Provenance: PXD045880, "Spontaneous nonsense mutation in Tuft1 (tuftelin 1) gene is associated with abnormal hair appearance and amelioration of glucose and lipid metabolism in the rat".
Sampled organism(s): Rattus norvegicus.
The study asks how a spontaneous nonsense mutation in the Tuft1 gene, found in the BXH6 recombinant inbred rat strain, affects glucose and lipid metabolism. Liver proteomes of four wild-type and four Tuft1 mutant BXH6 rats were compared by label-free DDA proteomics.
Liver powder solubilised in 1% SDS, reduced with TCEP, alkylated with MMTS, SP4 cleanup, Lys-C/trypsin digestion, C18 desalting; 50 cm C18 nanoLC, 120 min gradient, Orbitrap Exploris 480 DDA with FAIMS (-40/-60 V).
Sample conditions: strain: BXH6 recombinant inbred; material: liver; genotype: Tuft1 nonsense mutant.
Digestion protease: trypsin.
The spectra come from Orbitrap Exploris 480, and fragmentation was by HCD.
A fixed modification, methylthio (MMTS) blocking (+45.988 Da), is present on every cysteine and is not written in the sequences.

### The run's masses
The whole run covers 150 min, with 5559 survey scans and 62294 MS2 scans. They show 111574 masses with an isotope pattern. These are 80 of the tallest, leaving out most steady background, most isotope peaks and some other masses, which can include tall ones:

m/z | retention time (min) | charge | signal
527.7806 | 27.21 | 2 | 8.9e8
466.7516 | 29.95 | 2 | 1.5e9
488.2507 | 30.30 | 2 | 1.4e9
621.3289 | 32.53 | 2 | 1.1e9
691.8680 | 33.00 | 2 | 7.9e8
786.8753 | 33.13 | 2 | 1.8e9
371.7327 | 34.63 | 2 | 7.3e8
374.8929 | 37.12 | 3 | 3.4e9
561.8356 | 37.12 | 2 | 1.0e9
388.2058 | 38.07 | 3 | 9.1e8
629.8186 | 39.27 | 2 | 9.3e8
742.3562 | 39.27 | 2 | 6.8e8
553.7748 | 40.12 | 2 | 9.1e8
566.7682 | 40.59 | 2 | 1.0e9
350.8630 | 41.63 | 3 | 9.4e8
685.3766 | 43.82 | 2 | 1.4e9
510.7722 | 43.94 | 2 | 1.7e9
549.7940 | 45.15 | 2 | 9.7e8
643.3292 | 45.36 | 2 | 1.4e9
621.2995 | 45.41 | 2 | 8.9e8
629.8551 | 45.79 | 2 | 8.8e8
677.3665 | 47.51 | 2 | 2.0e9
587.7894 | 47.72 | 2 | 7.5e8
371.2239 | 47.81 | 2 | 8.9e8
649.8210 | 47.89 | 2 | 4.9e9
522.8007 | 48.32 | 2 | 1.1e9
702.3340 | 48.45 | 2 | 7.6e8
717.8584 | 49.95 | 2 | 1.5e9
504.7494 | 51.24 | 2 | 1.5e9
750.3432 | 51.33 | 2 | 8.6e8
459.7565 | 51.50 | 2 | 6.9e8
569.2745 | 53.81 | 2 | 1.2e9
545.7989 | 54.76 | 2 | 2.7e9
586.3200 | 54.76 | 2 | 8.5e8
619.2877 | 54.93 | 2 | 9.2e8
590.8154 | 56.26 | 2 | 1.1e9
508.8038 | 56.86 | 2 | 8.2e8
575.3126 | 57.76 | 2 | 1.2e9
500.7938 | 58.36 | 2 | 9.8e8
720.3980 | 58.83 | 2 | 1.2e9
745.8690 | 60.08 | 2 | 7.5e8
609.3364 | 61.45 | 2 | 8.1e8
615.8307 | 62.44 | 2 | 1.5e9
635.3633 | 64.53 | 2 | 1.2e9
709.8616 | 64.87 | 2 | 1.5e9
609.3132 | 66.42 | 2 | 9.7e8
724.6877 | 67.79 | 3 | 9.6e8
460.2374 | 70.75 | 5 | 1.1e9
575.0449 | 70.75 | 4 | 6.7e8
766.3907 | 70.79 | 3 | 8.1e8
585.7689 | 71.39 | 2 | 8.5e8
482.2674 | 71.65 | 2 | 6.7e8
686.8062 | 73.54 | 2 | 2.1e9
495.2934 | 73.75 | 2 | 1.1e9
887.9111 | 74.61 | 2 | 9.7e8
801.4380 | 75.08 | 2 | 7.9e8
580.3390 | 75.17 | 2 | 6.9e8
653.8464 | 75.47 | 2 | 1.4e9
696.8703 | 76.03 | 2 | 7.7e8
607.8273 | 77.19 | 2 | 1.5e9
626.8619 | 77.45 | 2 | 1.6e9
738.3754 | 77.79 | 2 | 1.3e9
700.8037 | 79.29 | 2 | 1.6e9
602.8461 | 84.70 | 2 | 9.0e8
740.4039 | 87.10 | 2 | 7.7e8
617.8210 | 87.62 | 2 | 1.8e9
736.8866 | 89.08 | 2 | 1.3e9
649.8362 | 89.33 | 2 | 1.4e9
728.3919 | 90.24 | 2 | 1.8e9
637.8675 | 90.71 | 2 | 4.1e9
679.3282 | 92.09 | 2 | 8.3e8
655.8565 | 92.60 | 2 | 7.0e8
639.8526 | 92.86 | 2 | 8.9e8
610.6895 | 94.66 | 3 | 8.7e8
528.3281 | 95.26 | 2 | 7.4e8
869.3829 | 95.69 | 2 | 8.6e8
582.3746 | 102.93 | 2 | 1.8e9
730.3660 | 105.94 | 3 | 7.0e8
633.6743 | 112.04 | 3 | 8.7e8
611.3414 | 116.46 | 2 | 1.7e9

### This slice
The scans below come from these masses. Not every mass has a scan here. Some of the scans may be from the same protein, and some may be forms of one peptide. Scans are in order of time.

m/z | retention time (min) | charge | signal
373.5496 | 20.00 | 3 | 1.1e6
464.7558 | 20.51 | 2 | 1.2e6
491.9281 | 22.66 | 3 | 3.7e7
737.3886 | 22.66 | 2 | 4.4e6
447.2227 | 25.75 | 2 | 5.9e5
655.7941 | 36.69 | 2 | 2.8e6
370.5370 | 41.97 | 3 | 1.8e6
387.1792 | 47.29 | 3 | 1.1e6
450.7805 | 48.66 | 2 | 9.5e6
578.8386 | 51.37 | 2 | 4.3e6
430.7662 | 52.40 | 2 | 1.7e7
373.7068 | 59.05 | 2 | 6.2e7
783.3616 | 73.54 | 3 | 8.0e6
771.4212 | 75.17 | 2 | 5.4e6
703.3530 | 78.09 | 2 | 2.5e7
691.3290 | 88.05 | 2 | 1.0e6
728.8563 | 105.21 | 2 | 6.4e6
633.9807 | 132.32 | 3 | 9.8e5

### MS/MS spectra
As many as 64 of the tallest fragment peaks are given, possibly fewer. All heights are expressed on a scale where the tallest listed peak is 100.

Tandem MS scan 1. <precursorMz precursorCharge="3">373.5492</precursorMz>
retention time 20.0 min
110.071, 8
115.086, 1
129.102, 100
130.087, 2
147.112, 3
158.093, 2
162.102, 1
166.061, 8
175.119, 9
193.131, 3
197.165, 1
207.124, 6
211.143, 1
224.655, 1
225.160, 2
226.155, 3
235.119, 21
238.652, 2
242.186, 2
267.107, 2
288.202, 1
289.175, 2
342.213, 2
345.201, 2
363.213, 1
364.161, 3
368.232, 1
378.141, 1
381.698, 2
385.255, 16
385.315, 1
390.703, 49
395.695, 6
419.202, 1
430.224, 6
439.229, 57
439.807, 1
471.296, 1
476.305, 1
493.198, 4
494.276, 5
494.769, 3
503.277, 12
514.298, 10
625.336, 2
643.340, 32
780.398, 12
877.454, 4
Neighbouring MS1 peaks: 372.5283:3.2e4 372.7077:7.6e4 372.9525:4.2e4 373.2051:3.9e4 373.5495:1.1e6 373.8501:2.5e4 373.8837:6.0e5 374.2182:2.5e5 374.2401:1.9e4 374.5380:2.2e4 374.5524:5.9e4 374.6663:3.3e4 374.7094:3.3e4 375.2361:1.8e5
Match: LKPHEEPLR (99%)
Explained peaks: 110.07 (H immonium), 158.09 (y1-NH3), 175.12 (y1), 193.13 (y3²⁺), 207.12 (internal PH-CO), 211.14 (internal PL), 225.16 (b2-NH3), 226.16 (internal KP), 235.12 (internal PH), 238.65 (b4²⁺), 242.19 (b2), 267.11 (internal HE), 288.20 (y2), 363.21 (internal KPH), 364.16 (internal PHE), 368.23 (y3-NH3), 381.70 (y6-H2O²⁺), 385.26 (y3), 390.70 (y6²⁺), 430.22 (y7-H2O²⁺), 439.23 (y7²⁺), 494.28 (y8-H2O²⁺), 503.28 (y8²⁺), 514.30 (y4), 625.34 (y5-H2O), 643.34 (y5), 780.40 (y6), 877.45 (y7)

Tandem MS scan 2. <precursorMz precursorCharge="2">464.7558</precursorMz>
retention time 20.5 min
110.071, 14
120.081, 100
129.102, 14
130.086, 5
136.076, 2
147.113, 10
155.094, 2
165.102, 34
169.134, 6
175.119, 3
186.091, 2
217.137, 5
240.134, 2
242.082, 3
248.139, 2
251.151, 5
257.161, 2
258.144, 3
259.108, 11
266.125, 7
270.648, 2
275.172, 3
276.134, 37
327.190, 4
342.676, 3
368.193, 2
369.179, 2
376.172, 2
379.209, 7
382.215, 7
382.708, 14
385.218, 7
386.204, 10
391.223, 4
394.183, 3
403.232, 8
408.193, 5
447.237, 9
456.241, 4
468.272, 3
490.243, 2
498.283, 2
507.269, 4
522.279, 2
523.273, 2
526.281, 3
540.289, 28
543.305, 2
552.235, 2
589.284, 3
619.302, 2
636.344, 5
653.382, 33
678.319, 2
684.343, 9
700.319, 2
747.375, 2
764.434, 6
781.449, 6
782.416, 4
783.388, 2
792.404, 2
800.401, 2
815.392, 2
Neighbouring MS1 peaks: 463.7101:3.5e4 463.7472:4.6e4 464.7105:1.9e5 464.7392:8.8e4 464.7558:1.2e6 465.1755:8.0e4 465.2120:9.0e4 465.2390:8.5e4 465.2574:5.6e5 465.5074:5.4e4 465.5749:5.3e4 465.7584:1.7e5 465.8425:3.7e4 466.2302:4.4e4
Match: FQIHQQK (99%)
Explained peaks: 110.07 (H immonium), 120.08 (F immonium), 129.10 (y1-H2O), 130.09 (y1-NH3), 147.11 (y1), 248.14 (a2), 251.15 (internal IH), 257.16 (y2-H2O), 258.14 (y2-NH3), 259.11 (b2-NH3), 266.13 (internal HQ), 270.65 (y4²⁺), 275.17 (y2), 276.13 (b2), 327.19 (y5²⁺), 379.21 (internal QIH), 382.71 (y6-NH3²⁺), 385.22 (y3-H2O), 386.20 (y3-NH3), 391.22 (y6²⁺), 394.18 (internal HQQ), 403.23 (y3), 456.24 (p-NH3²⁺), 498.28 (a4), 507.27 (internal QIHQ), 522.28 (y4-H2O), 526.28 (b4), 540.29 (y4), 636.34 (y5-NH3), 653.38 (y5)

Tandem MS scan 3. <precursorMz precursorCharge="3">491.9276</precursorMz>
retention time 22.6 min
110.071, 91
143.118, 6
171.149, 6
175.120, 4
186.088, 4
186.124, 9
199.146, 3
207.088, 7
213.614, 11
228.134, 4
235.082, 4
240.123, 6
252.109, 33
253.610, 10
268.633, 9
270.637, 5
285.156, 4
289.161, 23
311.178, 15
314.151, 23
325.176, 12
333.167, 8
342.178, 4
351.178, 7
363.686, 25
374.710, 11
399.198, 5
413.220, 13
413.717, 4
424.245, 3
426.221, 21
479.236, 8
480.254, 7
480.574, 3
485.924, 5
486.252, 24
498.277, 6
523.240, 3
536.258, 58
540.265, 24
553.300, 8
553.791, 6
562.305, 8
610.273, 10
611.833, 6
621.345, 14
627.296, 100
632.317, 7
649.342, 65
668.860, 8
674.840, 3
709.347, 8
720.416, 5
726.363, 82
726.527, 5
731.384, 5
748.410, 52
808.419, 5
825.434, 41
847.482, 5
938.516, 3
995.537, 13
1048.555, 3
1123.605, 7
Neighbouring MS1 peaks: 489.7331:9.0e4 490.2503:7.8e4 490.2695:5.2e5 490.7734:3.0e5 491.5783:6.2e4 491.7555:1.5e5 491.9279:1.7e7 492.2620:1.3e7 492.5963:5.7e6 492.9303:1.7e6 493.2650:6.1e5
Match: HNVQGIVVSNHGGR (99%)
Explained peaks: 110.07 (H immonium), 171.15 (internal VV-CO), 175.12 (y1), 186.09 (internal QG), 199.15 (internal VV), 213.61 (y4²⁺), 228.13 (internal VQ), 235.08 (b2-NH3), 240.12 (b4²⁺), 252.11 (b2), 268.63 (b5²⁺), 270.64 (y5²⁺), 285.16 (internal VQG), 289.16 (y3), 314.15 (y6²⁺), 325.18 (b6²⁺), 333.17 (b3-H2O), 342.18 (internal NVQ), 351.18 (b3), 363.69 (y7²⁺), 374.71 (b7²⁺), 399.20 (internal NVQG), 413.22 (y8²⁺), 424.25 (b8²⁺), 426.22 (y4), 479.24 (b4), 485.92 (p-H2O³⁺), 486.25 (p-NH3³⁺), 498.28 (y10²⁺), 523.24 (y5-NH3), 536.26 (b5), 540.27 (y5), 553.30 (y11-H2O²⁺), 553.79 (y11-NH3²⁺), 562.31 (y11²⁺), 610.27 (y6-NH3), 611.83 (y12²⁺), 621.35 (a6), 627.30 (y6), 632.32 (b6-NH3), 649.34 (b6), 668.86 (y13²⁺), 709.35 (y7-NH3), 720.42 (a7), 726.36 (y7), 731.38 (b7-NH3), 748.41 (b7), 808.42 (y8-NH3), 825.43 (y8), 847.48 (b8), 938.52 (y9), 995.54 (y10), 1048.56 (b10), 1123.61 (y11)

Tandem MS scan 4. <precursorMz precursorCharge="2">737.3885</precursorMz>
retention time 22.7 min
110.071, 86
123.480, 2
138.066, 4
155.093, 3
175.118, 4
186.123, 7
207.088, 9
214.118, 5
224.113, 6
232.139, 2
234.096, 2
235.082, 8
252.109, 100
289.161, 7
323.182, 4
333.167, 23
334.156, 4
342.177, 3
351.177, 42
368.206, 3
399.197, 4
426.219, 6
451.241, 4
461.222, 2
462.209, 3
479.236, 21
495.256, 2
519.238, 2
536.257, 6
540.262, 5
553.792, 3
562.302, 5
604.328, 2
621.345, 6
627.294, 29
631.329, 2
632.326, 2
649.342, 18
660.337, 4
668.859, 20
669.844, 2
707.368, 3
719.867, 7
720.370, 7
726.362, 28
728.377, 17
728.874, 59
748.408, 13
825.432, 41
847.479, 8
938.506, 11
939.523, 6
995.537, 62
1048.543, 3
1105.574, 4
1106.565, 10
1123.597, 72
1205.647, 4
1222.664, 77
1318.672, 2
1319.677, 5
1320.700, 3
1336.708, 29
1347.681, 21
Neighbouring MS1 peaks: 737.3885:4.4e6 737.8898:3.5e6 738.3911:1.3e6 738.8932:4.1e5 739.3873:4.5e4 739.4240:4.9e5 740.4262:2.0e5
The same neutral mass as scan 3, at another charge and at about the same time. Recurring here: that scan's y6, y7, y8, y9, y10, y11, y11²⁺ and y13²⁺.
Match: HNVQGIVVSNHGGR (99%)
Explained peaks: 110.07 (H immonium), 175.12 (y1), 186.12 (internal NV-CO), 214.12 (internal NV), 224.11 (a2), 232.14 (y2), 234.10 (b2-H2O), 235.08 (b2-NH3), 252.11 (b2), 289.16 (y3), 323.18 (a3), 333.17 (b3-H2O), 342.18 (internal NVQ), 351.18 (b3), 399.20 (internal NVQG), 426.22 (y4), 451.24 (a4), 461.22 (b4-H2O), 462.21 (b4-NH3), 479.24 (b4), 536.26 (b5), 540.26 (y5), 553.79 (y11-NH3²⁺), 562.30 (y11²⁺), 621.35 (a6), 627.29 (y6), 631.33 (b6-H2O), 649.34 (b6), 660.34 (y13-NH3²⁺), 668.86 (y13²⁺), 726.36 (y7), 728.38 (p-H2O²⁺), 728.87 (p-NH3²⁺), 748.41 (b7), 825.43 (y8), 847.48 (b8), 938.51 (y9), 995.54 (y10), 1048.54 (b10), 1105.57 (y11-H2O), 1106.57 (y11-NH3), 1123.60 (y11), 1205.65 (y12-NH3), 1222.66 (y12), 1319.68 (y13-NH3), 1336.71 (y13)

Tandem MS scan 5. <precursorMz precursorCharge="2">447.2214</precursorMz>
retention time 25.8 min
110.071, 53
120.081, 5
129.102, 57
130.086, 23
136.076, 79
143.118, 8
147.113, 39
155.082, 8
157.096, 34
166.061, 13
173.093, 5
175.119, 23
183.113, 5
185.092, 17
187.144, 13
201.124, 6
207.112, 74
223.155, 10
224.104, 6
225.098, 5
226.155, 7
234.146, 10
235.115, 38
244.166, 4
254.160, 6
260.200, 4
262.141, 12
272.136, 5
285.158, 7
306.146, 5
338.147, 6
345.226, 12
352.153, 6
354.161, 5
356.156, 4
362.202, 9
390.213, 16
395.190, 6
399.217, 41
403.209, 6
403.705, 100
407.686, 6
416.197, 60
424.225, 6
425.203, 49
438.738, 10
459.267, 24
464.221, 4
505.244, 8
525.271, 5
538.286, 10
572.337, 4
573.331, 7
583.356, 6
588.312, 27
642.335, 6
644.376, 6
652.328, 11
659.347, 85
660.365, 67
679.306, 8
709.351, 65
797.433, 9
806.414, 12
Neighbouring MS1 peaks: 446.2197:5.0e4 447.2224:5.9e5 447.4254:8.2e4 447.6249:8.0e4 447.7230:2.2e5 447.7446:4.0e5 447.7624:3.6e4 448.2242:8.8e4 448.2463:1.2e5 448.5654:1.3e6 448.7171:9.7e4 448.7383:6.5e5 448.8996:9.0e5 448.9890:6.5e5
Match: SPGNLYDK (99%)
Explained peaks: 129.10 (y1-H2O), 130.09 (y1-NH3), 136.08 (Y immonium), 147.11 (y1), 157.10 (a2), 185.09 (b2), 224.10 (b3-H2O), 262.14 (y2), 285.16 (internal GNL), 338.15 (b4-H2O), 356.16 (b4), 395.19 (y7-NH3²⁺), 403.71 (y7²⁺), 425.20 (y3), 538.29 (y4), 652.33 (y5), 709.35 (y6)

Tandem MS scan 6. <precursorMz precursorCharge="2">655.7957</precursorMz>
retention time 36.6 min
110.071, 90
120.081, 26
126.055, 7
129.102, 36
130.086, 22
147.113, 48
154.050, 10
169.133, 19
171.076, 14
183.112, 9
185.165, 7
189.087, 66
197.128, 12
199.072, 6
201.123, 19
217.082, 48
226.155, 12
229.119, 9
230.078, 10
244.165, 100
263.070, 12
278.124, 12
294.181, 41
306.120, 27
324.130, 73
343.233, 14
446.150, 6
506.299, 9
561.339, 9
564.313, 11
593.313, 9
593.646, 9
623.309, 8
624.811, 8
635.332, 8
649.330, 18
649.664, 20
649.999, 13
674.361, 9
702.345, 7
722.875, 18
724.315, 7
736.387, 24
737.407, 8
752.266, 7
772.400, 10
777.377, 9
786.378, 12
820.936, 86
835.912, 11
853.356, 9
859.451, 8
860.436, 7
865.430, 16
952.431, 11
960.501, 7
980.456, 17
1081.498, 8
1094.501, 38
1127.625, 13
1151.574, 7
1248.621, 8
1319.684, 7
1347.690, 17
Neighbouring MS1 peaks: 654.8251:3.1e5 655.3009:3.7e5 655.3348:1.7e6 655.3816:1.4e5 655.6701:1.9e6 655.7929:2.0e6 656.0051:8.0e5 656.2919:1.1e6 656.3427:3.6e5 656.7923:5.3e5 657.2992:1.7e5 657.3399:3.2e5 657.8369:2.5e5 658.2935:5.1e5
Match: SENDETEYVPK (99%)
Explained peaks: 129.10 (y1-H2O), 130.09 (y1-NH3), 147.11 (y1), 189.09 (a2), 199.07 (b2-H2O), 217.08 (b2), 226.16 (y2-H2O), 244.17 (y2), 343.23 (y3), 446.15 (b4), 506.30 (y4), 736.39 (y6), 865.43 (y7), 980.46 (y8), 1094.50 (y9)

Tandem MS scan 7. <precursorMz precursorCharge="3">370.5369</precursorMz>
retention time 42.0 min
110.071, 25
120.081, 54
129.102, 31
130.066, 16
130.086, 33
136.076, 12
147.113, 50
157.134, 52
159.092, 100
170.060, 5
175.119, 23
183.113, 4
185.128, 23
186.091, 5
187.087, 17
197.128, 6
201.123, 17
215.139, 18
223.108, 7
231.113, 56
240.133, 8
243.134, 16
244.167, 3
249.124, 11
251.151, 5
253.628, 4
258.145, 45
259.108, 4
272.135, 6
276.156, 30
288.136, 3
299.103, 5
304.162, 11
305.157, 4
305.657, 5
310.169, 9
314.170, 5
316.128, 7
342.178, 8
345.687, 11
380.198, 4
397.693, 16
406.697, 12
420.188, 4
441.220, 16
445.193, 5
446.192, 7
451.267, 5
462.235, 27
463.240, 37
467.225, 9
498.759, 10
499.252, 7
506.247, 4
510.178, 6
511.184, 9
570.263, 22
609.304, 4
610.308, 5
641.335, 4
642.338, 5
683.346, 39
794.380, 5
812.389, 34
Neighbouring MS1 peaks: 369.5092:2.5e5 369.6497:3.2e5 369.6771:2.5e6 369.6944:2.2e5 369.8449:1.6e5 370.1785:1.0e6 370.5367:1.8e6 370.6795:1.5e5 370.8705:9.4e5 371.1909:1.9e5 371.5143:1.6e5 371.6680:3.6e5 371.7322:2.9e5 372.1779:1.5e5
Match: LALELEHER (99%)
Explained peaks: 110.07 (H immonium), 157.13 (a2), 175.12 (y1), 185.13 (b2), 304.16 (y2), 314.17 (internal ALE), 342.18 (y5²⁺), 397.69 (y6-H2O²⁺), 406.70 (y6²⁺), 441.22 (y3), 463.24 (y7²⁺), 498.76 (y8²⁺), 570.26 (y4), 683.35 (y5), 794.38 (y6-H2O), 812.39 (y6)

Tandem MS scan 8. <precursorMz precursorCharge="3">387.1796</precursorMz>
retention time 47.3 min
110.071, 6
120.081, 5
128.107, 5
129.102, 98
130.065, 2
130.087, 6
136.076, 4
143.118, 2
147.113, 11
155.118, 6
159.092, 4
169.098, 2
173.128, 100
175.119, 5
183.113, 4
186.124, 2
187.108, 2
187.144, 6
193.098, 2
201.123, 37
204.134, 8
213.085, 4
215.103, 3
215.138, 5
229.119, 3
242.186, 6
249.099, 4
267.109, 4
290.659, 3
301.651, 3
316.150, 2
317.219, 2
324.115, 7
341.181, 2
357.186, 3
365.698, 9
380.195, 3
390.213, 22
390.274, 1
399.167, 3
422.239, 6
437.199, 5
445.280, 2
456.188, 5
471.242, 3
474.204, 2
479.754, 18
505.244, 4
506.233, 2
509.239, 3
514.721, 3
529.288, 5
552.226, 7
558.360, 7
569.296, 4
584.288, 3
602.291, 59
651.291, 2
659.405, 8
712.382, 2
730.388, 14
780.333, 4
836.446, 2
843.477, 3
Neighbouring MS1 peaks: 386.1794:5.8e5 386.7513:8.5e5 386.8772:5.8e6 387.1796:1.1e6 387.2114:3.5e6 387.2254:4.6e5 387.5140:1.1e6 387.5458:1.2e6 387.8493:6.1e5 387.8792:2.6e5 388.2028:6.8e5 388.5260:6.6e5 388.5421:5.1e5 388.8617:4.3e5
Match: LEHEVDLCR (90%)
Explained peaks: 110.07 (H immonium), 175.12 (y1), 215.14 (a2), 324.12 (y2), 380.20 (b3), 437.20 (y3), 509.24 (b4), 514.72 (y8-H2O²⁺), 552.23 (y4), 651.29 (y5), 780.33 (y6)
Further peaks fit a co-eluting peptide: TVDLKPDWGK, charge 3, m/z 386.88; its peaks: 147.11 (y1), 201.12 (b2), 204.13 (y2), 316.15 (b3), 390.21 (y3), 505.24 (y4), 602.29 (y5), 730.39 (y6), 843.48 (y7)

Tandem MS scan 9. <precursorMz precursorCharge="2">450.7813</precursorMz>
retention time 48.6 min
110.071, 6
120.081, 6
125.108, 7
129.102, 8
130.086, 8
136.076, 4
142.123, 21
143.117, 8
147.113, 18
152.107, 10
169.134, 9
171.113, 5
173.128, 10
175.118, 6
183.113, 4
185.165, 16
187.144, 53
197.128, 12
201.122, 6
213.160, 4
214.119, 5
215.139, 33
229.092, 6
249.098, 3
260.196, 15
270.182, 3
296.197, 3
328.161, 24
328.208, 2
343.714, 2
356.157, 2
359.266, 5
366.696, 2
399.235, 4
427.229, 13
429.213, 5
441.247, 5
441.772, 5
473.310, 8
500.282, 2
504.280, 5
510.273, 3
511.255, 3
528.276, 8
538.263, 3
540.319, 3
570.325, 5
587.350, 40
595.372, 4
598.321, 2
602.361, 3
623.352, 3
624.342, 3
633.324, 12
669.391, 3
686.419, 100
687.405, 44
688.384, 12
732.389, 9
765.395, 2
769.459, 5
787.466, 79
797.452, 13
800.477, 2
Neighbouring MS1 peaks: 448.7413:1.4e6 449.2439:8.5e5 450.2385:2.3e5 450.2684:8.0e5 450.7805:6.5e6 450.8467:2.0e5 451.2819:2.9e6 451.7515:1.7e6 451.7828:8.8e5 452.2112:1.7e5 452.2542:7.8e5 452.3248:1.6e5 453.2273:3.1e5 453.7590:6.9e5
Match: LTVNNVLK (99%)
Explained peaks: 129.10 (y1-H2O), 130.09 (y1-NH3), 147.11 (y1), 173.13 (internal TV-CO), 183.11 (internal TV-H2O), 185.17 (internal VL-CO), 187.14 (a2), 197.13 (b2-H2O), 201.12 (internal TV), 213.16 (internal VL), 214.12 (internal VN), 215.14 (b2), 229.09 (internal NN), 260.20 (y2), 296.20 (b3-H2O), 328.16 (internal VNN), 343.71 (y6²⁺), 359.27 (y3), 427.23 (internal VNNV), 441.25 (internal NNVL), 441.77 (p-H2O²⁺), 473.31 (y4), 570.33 (y5-NH3), 587.35 (y5), 623.35 (b6-H2O), 669.39 (y6-NH3), 686.42 (y6), 769.46 (y7-H2O), 787.47 (y7)

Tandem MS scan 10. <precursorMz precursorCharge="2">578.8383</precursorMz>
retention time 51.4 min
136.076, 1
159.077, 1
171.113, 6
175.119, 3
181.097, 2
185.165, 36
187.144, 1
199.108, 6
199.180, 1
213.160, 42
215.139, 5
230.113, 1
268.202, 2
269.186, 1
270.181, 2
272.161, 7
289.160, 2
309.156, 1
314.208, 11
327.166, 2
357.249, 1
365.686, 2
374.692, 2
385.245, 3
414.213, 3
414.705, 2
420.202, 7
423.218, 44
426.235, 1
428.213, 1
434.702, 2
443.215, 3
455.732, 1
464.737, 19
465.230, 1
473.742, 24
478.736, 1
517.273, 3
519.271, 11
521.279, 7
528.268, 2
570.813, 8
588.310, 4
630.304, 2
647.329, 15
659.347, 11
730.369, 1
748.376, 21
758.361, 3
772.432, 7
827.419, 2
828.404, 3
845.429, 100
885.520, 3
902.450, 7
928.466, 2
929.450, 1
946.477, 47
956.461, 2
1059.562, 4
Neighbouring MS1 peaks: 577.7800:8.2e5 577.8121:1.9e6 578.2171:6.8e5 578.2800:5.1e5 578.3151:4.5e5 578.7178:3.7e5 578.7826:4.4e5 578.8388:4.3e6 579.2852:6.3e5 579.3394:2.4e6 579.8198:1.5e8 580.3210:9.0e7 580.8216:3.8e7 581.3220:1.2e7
Match: TGLLIAAGGGGAAK (90%)
Explained peaks: 159.08 (b2), 272.16 (b3), 357.25 (a4), 385.25 (b4), 517.27 (y7), 588.31 (y8), 659.35 (y9), 772.43 (y10), 885.52 (y11)

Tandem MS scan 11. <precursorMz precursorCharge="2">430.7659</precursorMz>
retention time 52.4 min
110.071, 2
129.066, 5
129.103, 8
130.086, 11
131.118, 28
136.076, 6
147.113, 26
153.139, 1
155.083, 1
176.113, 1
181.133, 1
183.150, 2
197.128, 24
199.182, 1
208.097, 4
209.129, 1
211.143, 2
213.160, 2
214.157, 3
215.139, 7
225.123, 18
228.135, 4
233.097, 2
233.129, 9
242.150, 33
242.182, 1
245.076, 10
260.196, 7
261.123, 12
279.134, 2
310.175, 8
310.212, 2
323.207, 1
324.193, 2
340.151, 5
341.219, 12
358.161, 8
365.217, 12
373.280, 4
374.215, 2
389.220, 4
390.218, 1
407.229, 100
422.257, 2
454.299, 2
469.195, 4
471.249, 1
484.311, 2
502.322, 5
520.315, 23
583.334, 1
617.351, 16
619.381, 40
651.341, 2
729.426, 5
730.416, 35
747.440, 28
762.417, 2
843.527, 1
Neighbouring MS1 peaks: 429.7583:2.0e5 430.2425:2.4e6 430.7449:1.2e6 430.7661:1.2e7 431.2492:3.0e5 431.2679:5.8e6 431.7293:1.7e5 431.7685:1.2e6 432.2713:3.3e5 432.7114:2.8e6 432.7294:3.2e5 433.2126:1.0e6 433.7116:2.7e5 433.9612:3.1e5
Match: IQVLPYK (99%)
Explained peaks: 129.10 (y1-H2O), 130.09 (y1-NH3), 136.08 (Y immonium), 147.11 (y1), 183.15 (internal LP-CO), 211.14 (internal LP), 213.16 (internal VL), 214.16 (a2), 225.12 (b2-NH3), 228.14 (internal QV), 233.13 (internal PY-CO), 242.15 (b2), 261.12 (internal PY), 310.18 (y2), 310.21 (internal VLP), 323.21 (b3-H2O), 324.19 (b3-NH3), 341.22 (b3), 389.22 (y3-H2O), 407.23 (y3), 422.26 (p-NH3²⁺), 454.30 (b4), 520.32 (y4), 619.38 (y5), 730.42 (y6-NH3), 747.44 (y6)

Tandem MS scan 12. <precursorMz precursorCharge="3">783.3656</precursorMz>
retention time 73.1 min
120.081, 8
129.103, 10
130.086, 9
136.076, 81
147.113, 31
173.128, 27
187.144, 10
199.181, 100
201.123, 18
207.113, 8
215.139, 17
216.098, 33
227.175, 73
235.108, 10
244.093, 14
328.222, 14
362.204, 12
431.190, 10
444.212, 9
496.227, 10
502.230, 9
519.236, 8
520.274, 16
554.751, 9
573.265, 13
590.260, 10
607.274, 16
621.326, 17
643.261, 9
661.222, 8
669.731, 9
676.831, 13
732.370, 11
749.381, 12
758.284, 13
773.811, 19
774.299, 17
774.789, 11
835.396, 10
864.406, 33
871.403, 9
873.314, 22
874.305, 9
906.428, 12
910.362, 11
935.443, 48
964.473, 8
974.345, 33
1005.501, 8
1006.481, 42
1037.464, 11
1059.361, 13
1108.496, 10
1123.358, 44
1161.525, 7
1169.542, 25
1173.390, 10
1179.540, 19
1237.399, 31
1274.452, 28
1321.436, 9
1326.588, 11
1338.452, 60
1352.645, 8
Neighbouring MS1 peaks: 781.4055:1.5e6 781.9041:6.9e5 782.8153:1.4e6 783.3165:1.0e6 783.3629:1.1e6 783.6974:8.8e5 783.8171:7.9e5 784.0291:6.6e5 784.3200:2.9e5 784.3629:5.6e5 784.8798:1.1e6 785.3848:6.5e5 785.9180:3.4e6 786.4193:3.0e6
Match: TVDQYPFGEAAYAADQTGTSQK (99%)
Explained peaks: 120.08 (F immonium), 129.10 (y1-H2O), 130.09 (y1-NH3), 136.08 (Y immonium), 147.11 (y1), 173.13 (a2), 201.12 (b2), 362.20 (y3), 444.21 (b4), 502.23 (internal PFGEA), 520.27 (y5), 573.27 (internal PFGEAA), 607.27 (b5), 621.33 (y6), 749.38 (y7), 864.41 (y8), 871.40 (y17²⁺), 935.44 (y9), 1006.48 (y10), 1037.46 (b9), 1108.50 (b10), 1161.53 (b11-H2O), 1169.54 (y11), 1179.54 (b11)

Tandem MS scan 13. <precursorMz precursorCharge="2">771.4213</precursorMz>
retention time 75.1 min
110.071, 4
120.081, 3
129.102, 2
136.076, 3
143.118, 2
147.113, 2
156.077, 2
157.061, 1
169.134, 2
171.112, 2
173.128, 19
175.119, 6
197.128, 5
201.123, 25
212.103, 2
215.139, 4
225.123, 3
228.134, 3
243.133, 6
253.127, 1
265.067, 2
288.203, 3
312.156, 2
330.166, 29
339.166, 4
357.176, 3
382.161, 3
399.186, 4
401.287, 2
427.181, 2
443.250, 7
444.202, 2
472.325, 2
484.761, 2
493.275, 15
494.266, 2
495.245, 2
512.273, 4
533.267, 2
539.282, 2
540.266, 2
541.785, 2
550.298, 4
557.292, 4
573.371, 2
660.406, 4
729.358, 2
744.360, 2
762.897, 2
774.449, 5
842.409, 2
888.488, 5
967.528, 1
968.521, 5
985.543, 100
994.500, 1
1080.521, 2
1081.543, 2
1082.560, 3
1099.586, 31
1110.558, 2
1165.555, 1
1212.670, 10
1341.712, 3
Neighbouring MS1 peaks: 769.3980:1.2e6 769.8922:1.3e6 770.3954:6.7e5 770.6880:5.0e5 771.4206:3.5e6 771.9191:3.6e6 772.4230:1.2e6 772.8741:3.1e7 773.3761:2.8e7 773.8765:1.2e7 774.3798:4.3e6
Match: SLELNPNNSTALLR (99%)
Explained peaks: 173.13 (a2), 175.12 (y1), 201.12 (b2), 212.10 (internal NP), 215.14 (internal LE-CO), 225.12 (internal LE-H2O), 228.13 (internal LN), 243.13 (internal LE), 288.20 (y2), 312.16 (b3-H2O), 330.17 (b3), 339.17 (internal ELN-H2O), 357.18 (internal ELN), 401.29 (y3), 443.25 (b4), 472.33 (y4), 484.76 (y9-NH3²⁺), 493.28 (y9²⁺), 539.28 (b5-H2O), 540.27 (b5-NH3), 541.79 (y10-NH3²⁺), 550.30 (y10²⁺), 557.29 (b5), 573.37 (y5), 660.41 (y6), 762.90 (p-NH3²⁺), 774.45 (y7), 888.49 (y8), 967.53 (y9-H2O), 968.52 (y9-NH3), 985.54 (y9), 1082.56 (y10-NH3), 1099.59 (y10), 1212.67 (y11), 1341.71 (y12)

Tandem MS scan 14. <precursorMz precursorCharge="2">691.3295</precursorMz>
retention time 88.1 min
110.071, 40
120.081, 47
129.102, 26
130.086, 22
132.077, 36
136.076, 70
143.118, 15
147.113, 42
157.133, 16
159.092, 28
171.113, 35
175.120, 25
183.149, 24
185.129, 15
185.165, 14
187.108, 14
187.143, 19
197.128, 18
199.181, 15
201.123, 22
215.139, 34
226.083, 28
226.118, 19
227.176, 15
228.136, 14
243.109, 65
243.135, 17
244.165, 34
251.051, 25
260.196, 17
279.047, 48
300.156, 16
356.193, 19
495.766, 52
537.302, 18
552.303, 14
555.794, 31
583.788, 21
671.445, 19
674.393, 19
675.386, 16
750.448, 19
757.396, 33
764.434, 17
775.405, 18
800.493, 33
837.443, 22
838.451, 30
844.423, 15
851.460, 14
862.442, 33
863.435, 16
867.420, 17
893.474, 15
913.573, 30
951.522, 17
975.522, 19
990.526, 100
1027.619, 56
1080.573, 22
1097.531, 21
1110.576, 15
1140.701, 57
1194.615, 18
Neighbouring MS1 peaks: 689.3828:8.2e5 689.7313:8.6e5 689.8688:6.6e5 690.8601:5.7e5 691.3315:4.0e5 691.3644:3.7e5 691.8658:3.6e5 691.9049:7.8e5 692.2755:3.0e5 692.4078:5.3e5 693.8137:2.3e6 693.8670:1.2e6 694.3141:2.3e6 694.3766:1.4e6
Match: ECLPENLGGYIK (99%)
Explained peaks: 129.10 (y1-H2O), 130.09 (y1-NH3), 136.08 (Y immonium), 147.11 (y1), 228.14 (internal LGG), 251.05 (a2), 260.20 (y2), 279.05 (b2), 495.77 (y9²⁺), 537.30 (y5), 552.30 (y10²⁺), 764.43 (y7), 893.47 (y8), 990.53 (y9)

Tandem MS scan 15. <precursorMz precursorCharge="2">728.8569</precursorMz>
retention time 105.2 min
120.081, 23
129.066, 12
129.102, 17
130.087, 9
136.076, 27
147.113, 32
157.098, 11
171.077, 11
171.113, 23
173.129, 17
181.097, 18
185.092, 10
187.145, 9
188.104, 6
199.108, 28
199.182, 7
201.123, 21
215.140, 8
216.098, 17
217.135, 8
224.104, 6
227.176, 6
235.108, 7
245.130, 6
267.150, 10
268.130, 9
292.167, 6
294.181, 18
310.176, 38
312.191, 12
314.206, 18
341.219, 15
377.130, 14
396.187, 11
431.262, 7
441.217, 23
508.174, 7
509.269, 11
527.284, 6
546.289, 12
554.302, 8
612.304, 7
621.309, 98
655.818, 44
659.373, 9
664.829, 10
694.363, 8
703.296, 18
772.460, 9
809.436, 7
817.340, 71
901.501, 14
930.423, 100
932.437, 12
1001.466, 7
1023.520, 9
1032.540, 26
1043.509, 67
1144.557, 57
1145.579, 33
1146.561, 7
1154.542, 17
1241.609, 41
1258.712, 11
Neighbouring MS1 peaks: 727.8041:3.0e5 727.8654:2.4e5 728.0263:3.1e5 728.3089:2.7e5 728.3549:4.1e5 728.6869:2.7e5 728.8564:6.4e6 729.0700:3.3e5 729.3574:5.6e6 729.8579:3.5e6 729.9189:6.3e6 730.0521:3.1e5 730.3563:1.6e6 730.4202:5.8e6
Match: AGSPTLLNCLMYK (99%)
Explained peaks: 129.07 (b2), 129.10 (y1-H2O), 130.09 (y1-NH3), 136.08 (Y immonium), 147.11 (y1), 157.10 (internal SP-CO), 171.11 (internal PT-CO), 181.10 (internal PT-H2O), 185.09 (internal SP), 187.15 (internal TL-CO), 188.10 (a3), 199.11 (internal PT), 199.18 (internal LL-CO), 215.14 (internal TL), 216.10 (b3), 217.14 (internal LM-CO), 227.18 (internal LL), 245.13 (internal LM), 292.17 (y2-H2O), 294.18 (internal PTL-H2O), 310.18 (y2), 312.19 (internal PTL), 341.22 (internal LLN), 377.13 (internal LNC), 396.19 (b5-H2O), 441.22 (y3), 508.17 (internal NCLM), 509.27 (b6-H2O), 527.28 (b6), 554.30 (y4), 612.30 (y10-H2O²⁺), 621.31 (y10²⁺), 655.82 (y11-H2O²⁺), 664.83 (y11²⁺), 703.30 (y5), 817.34 (y6), 930.42 (y7), 1043.51 (y8), 1144.56 (y9), 1241.61 (y10)

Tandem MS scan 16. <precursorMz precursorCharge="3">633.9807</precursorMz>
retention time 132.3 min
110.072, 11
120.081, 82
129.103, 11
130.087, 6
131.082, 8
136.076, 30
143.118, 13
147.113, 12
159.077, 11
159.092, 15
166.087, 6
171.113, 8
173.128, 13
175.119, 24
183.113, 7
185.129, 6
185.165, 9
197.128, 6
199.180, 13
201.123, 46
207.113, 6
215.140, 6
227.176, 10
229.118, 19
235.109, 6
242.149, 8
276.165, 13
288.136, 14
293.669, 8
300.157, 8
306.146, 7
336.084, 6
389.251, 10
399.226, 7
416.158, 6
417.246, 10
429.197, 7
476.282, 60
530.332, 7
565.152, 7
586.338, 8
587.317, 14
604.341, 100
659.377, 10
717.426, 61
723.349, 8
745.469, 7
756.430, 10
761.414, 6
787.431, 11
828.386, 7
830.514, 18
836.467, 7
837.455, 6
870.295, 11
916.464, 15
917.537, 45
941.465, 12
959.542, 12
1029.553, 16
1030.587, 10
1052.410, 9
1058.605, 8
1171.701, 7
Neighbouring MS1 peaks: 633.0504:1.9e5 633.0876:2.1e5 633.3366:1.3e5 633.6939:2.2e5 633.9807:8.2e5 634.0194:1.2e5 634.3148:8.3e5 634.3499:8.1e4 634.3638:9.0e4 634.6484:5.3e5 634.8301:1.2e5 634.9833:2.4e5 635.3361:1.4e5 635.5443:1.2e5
Match: ASFCWNDLSLLQSITR (90%)
Explained peaks: 120.08 (F immonium), 131.08 (a2), 159.08 (b2), 159.09 (W immonium), 173.13 (internal LS-CO), 175.12 (y1), 183.11 (internal LS-H2O), 197.13 (internal IT-H2O), 199.18 (internal LL-CO), 201.12 (internal LS), 207.11 (internal SF-CO), 215.14 (internal IT), 227.18 (internal LL), 229.12 (internal DL), 235.11 (internal SF), 242.15 (internal LQ), 276.17 (y2), 288.14 (b3-H2O), 293.67 (y5-H2O²⁺), 306.15 (b3), 336.08 (internal CW), 389.25 (y3), 416.16 (internal WND), 476.28 (y4), 565.15 (internal CWND), 586.34 (y5-H2O), 587.32 (y5-NH3), 604.34 (y5), 717.43 (y6), 830.51 (y7), 870.30 (b7), 917.54 (y8), 1052.41 (b9-H2O)

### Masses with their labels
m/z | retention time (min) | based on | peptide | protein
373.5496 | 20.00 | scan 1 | LKPHEEPLR | Ptpn9
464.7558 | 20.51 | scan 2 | FQIHQQK | Preb
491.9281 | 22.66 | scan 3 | HNVQGIVVSNHGGR | Hao2
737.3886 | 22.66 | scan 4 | HNVQGIVVSNHGGR | Hao2
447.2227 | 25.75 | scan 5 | SPGNLYDK | Stt3b
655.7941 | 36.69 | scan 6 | SENDETEYVPK | Tfrc
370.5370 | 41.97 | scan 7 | LALELEHER | Golga3
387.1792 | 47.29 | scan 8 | LEHEVDLCR | Huwe1
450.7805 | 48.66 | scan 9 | LTVNNVLK | Tfrc
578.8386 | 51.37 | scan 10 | TGLLIAAGGGGAAK | Preb
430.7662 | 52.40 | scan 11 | IQVLPYK | Xpnpep1
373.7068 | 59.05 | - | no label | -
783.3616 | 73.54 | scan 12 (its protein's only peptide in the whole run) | TVDQYPFGEAAYAADQTGTSQK | UPF0669 protein C6orf120 homolog (Q6AY64) (rests on one peptide)
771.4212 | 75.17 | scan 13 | SLELNPNNSTALLR | Sugt1
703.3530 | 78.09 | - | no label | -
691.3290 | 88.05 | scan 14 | ECLPENLGGYIK | Ptpn9
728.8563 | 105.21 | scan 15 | AGSPTLLNCLMYK | Stt3b
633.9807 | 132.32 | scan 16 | ASFCWNDLSLLQSITR | Hao2

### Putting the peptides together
- Scans 1 and 14: 2 peptides of Tyrosine-protein phosphatase non-receptor type 9 (Ptpn9, Q641Z2). These scans cover residues 80-88 and 229-240 of its 593 residues.
- Scans 2 and 10: 2 peptides of Guanine nucleotide-exchange factor SEC12 (Preb, Q9WTV0). These scans cover residues 25-38 and 95-101 of its 417 residues.
- Scans 3, 4 and 16: 2 peptides of 2-Hydroxyacid oxidase 2 (Hao2, Q07523). These scans cover residues 203-218 and 238-251 of its 353 residues.
- Scans 5 and 15: 2 peptides of dolichyl-diphosphooligosaccharide--protein glycotransferase (Stt3b, A0ABK0L9F4). These scans cover residues 504-511 and 705-717 of its 859 residues.
- Scans 6 and 9: 2 peptides of Transferrin receptor protein 1 (Tfrc, Q99376). These scans cover residues 110-120 and 376-383 of its 761 residues.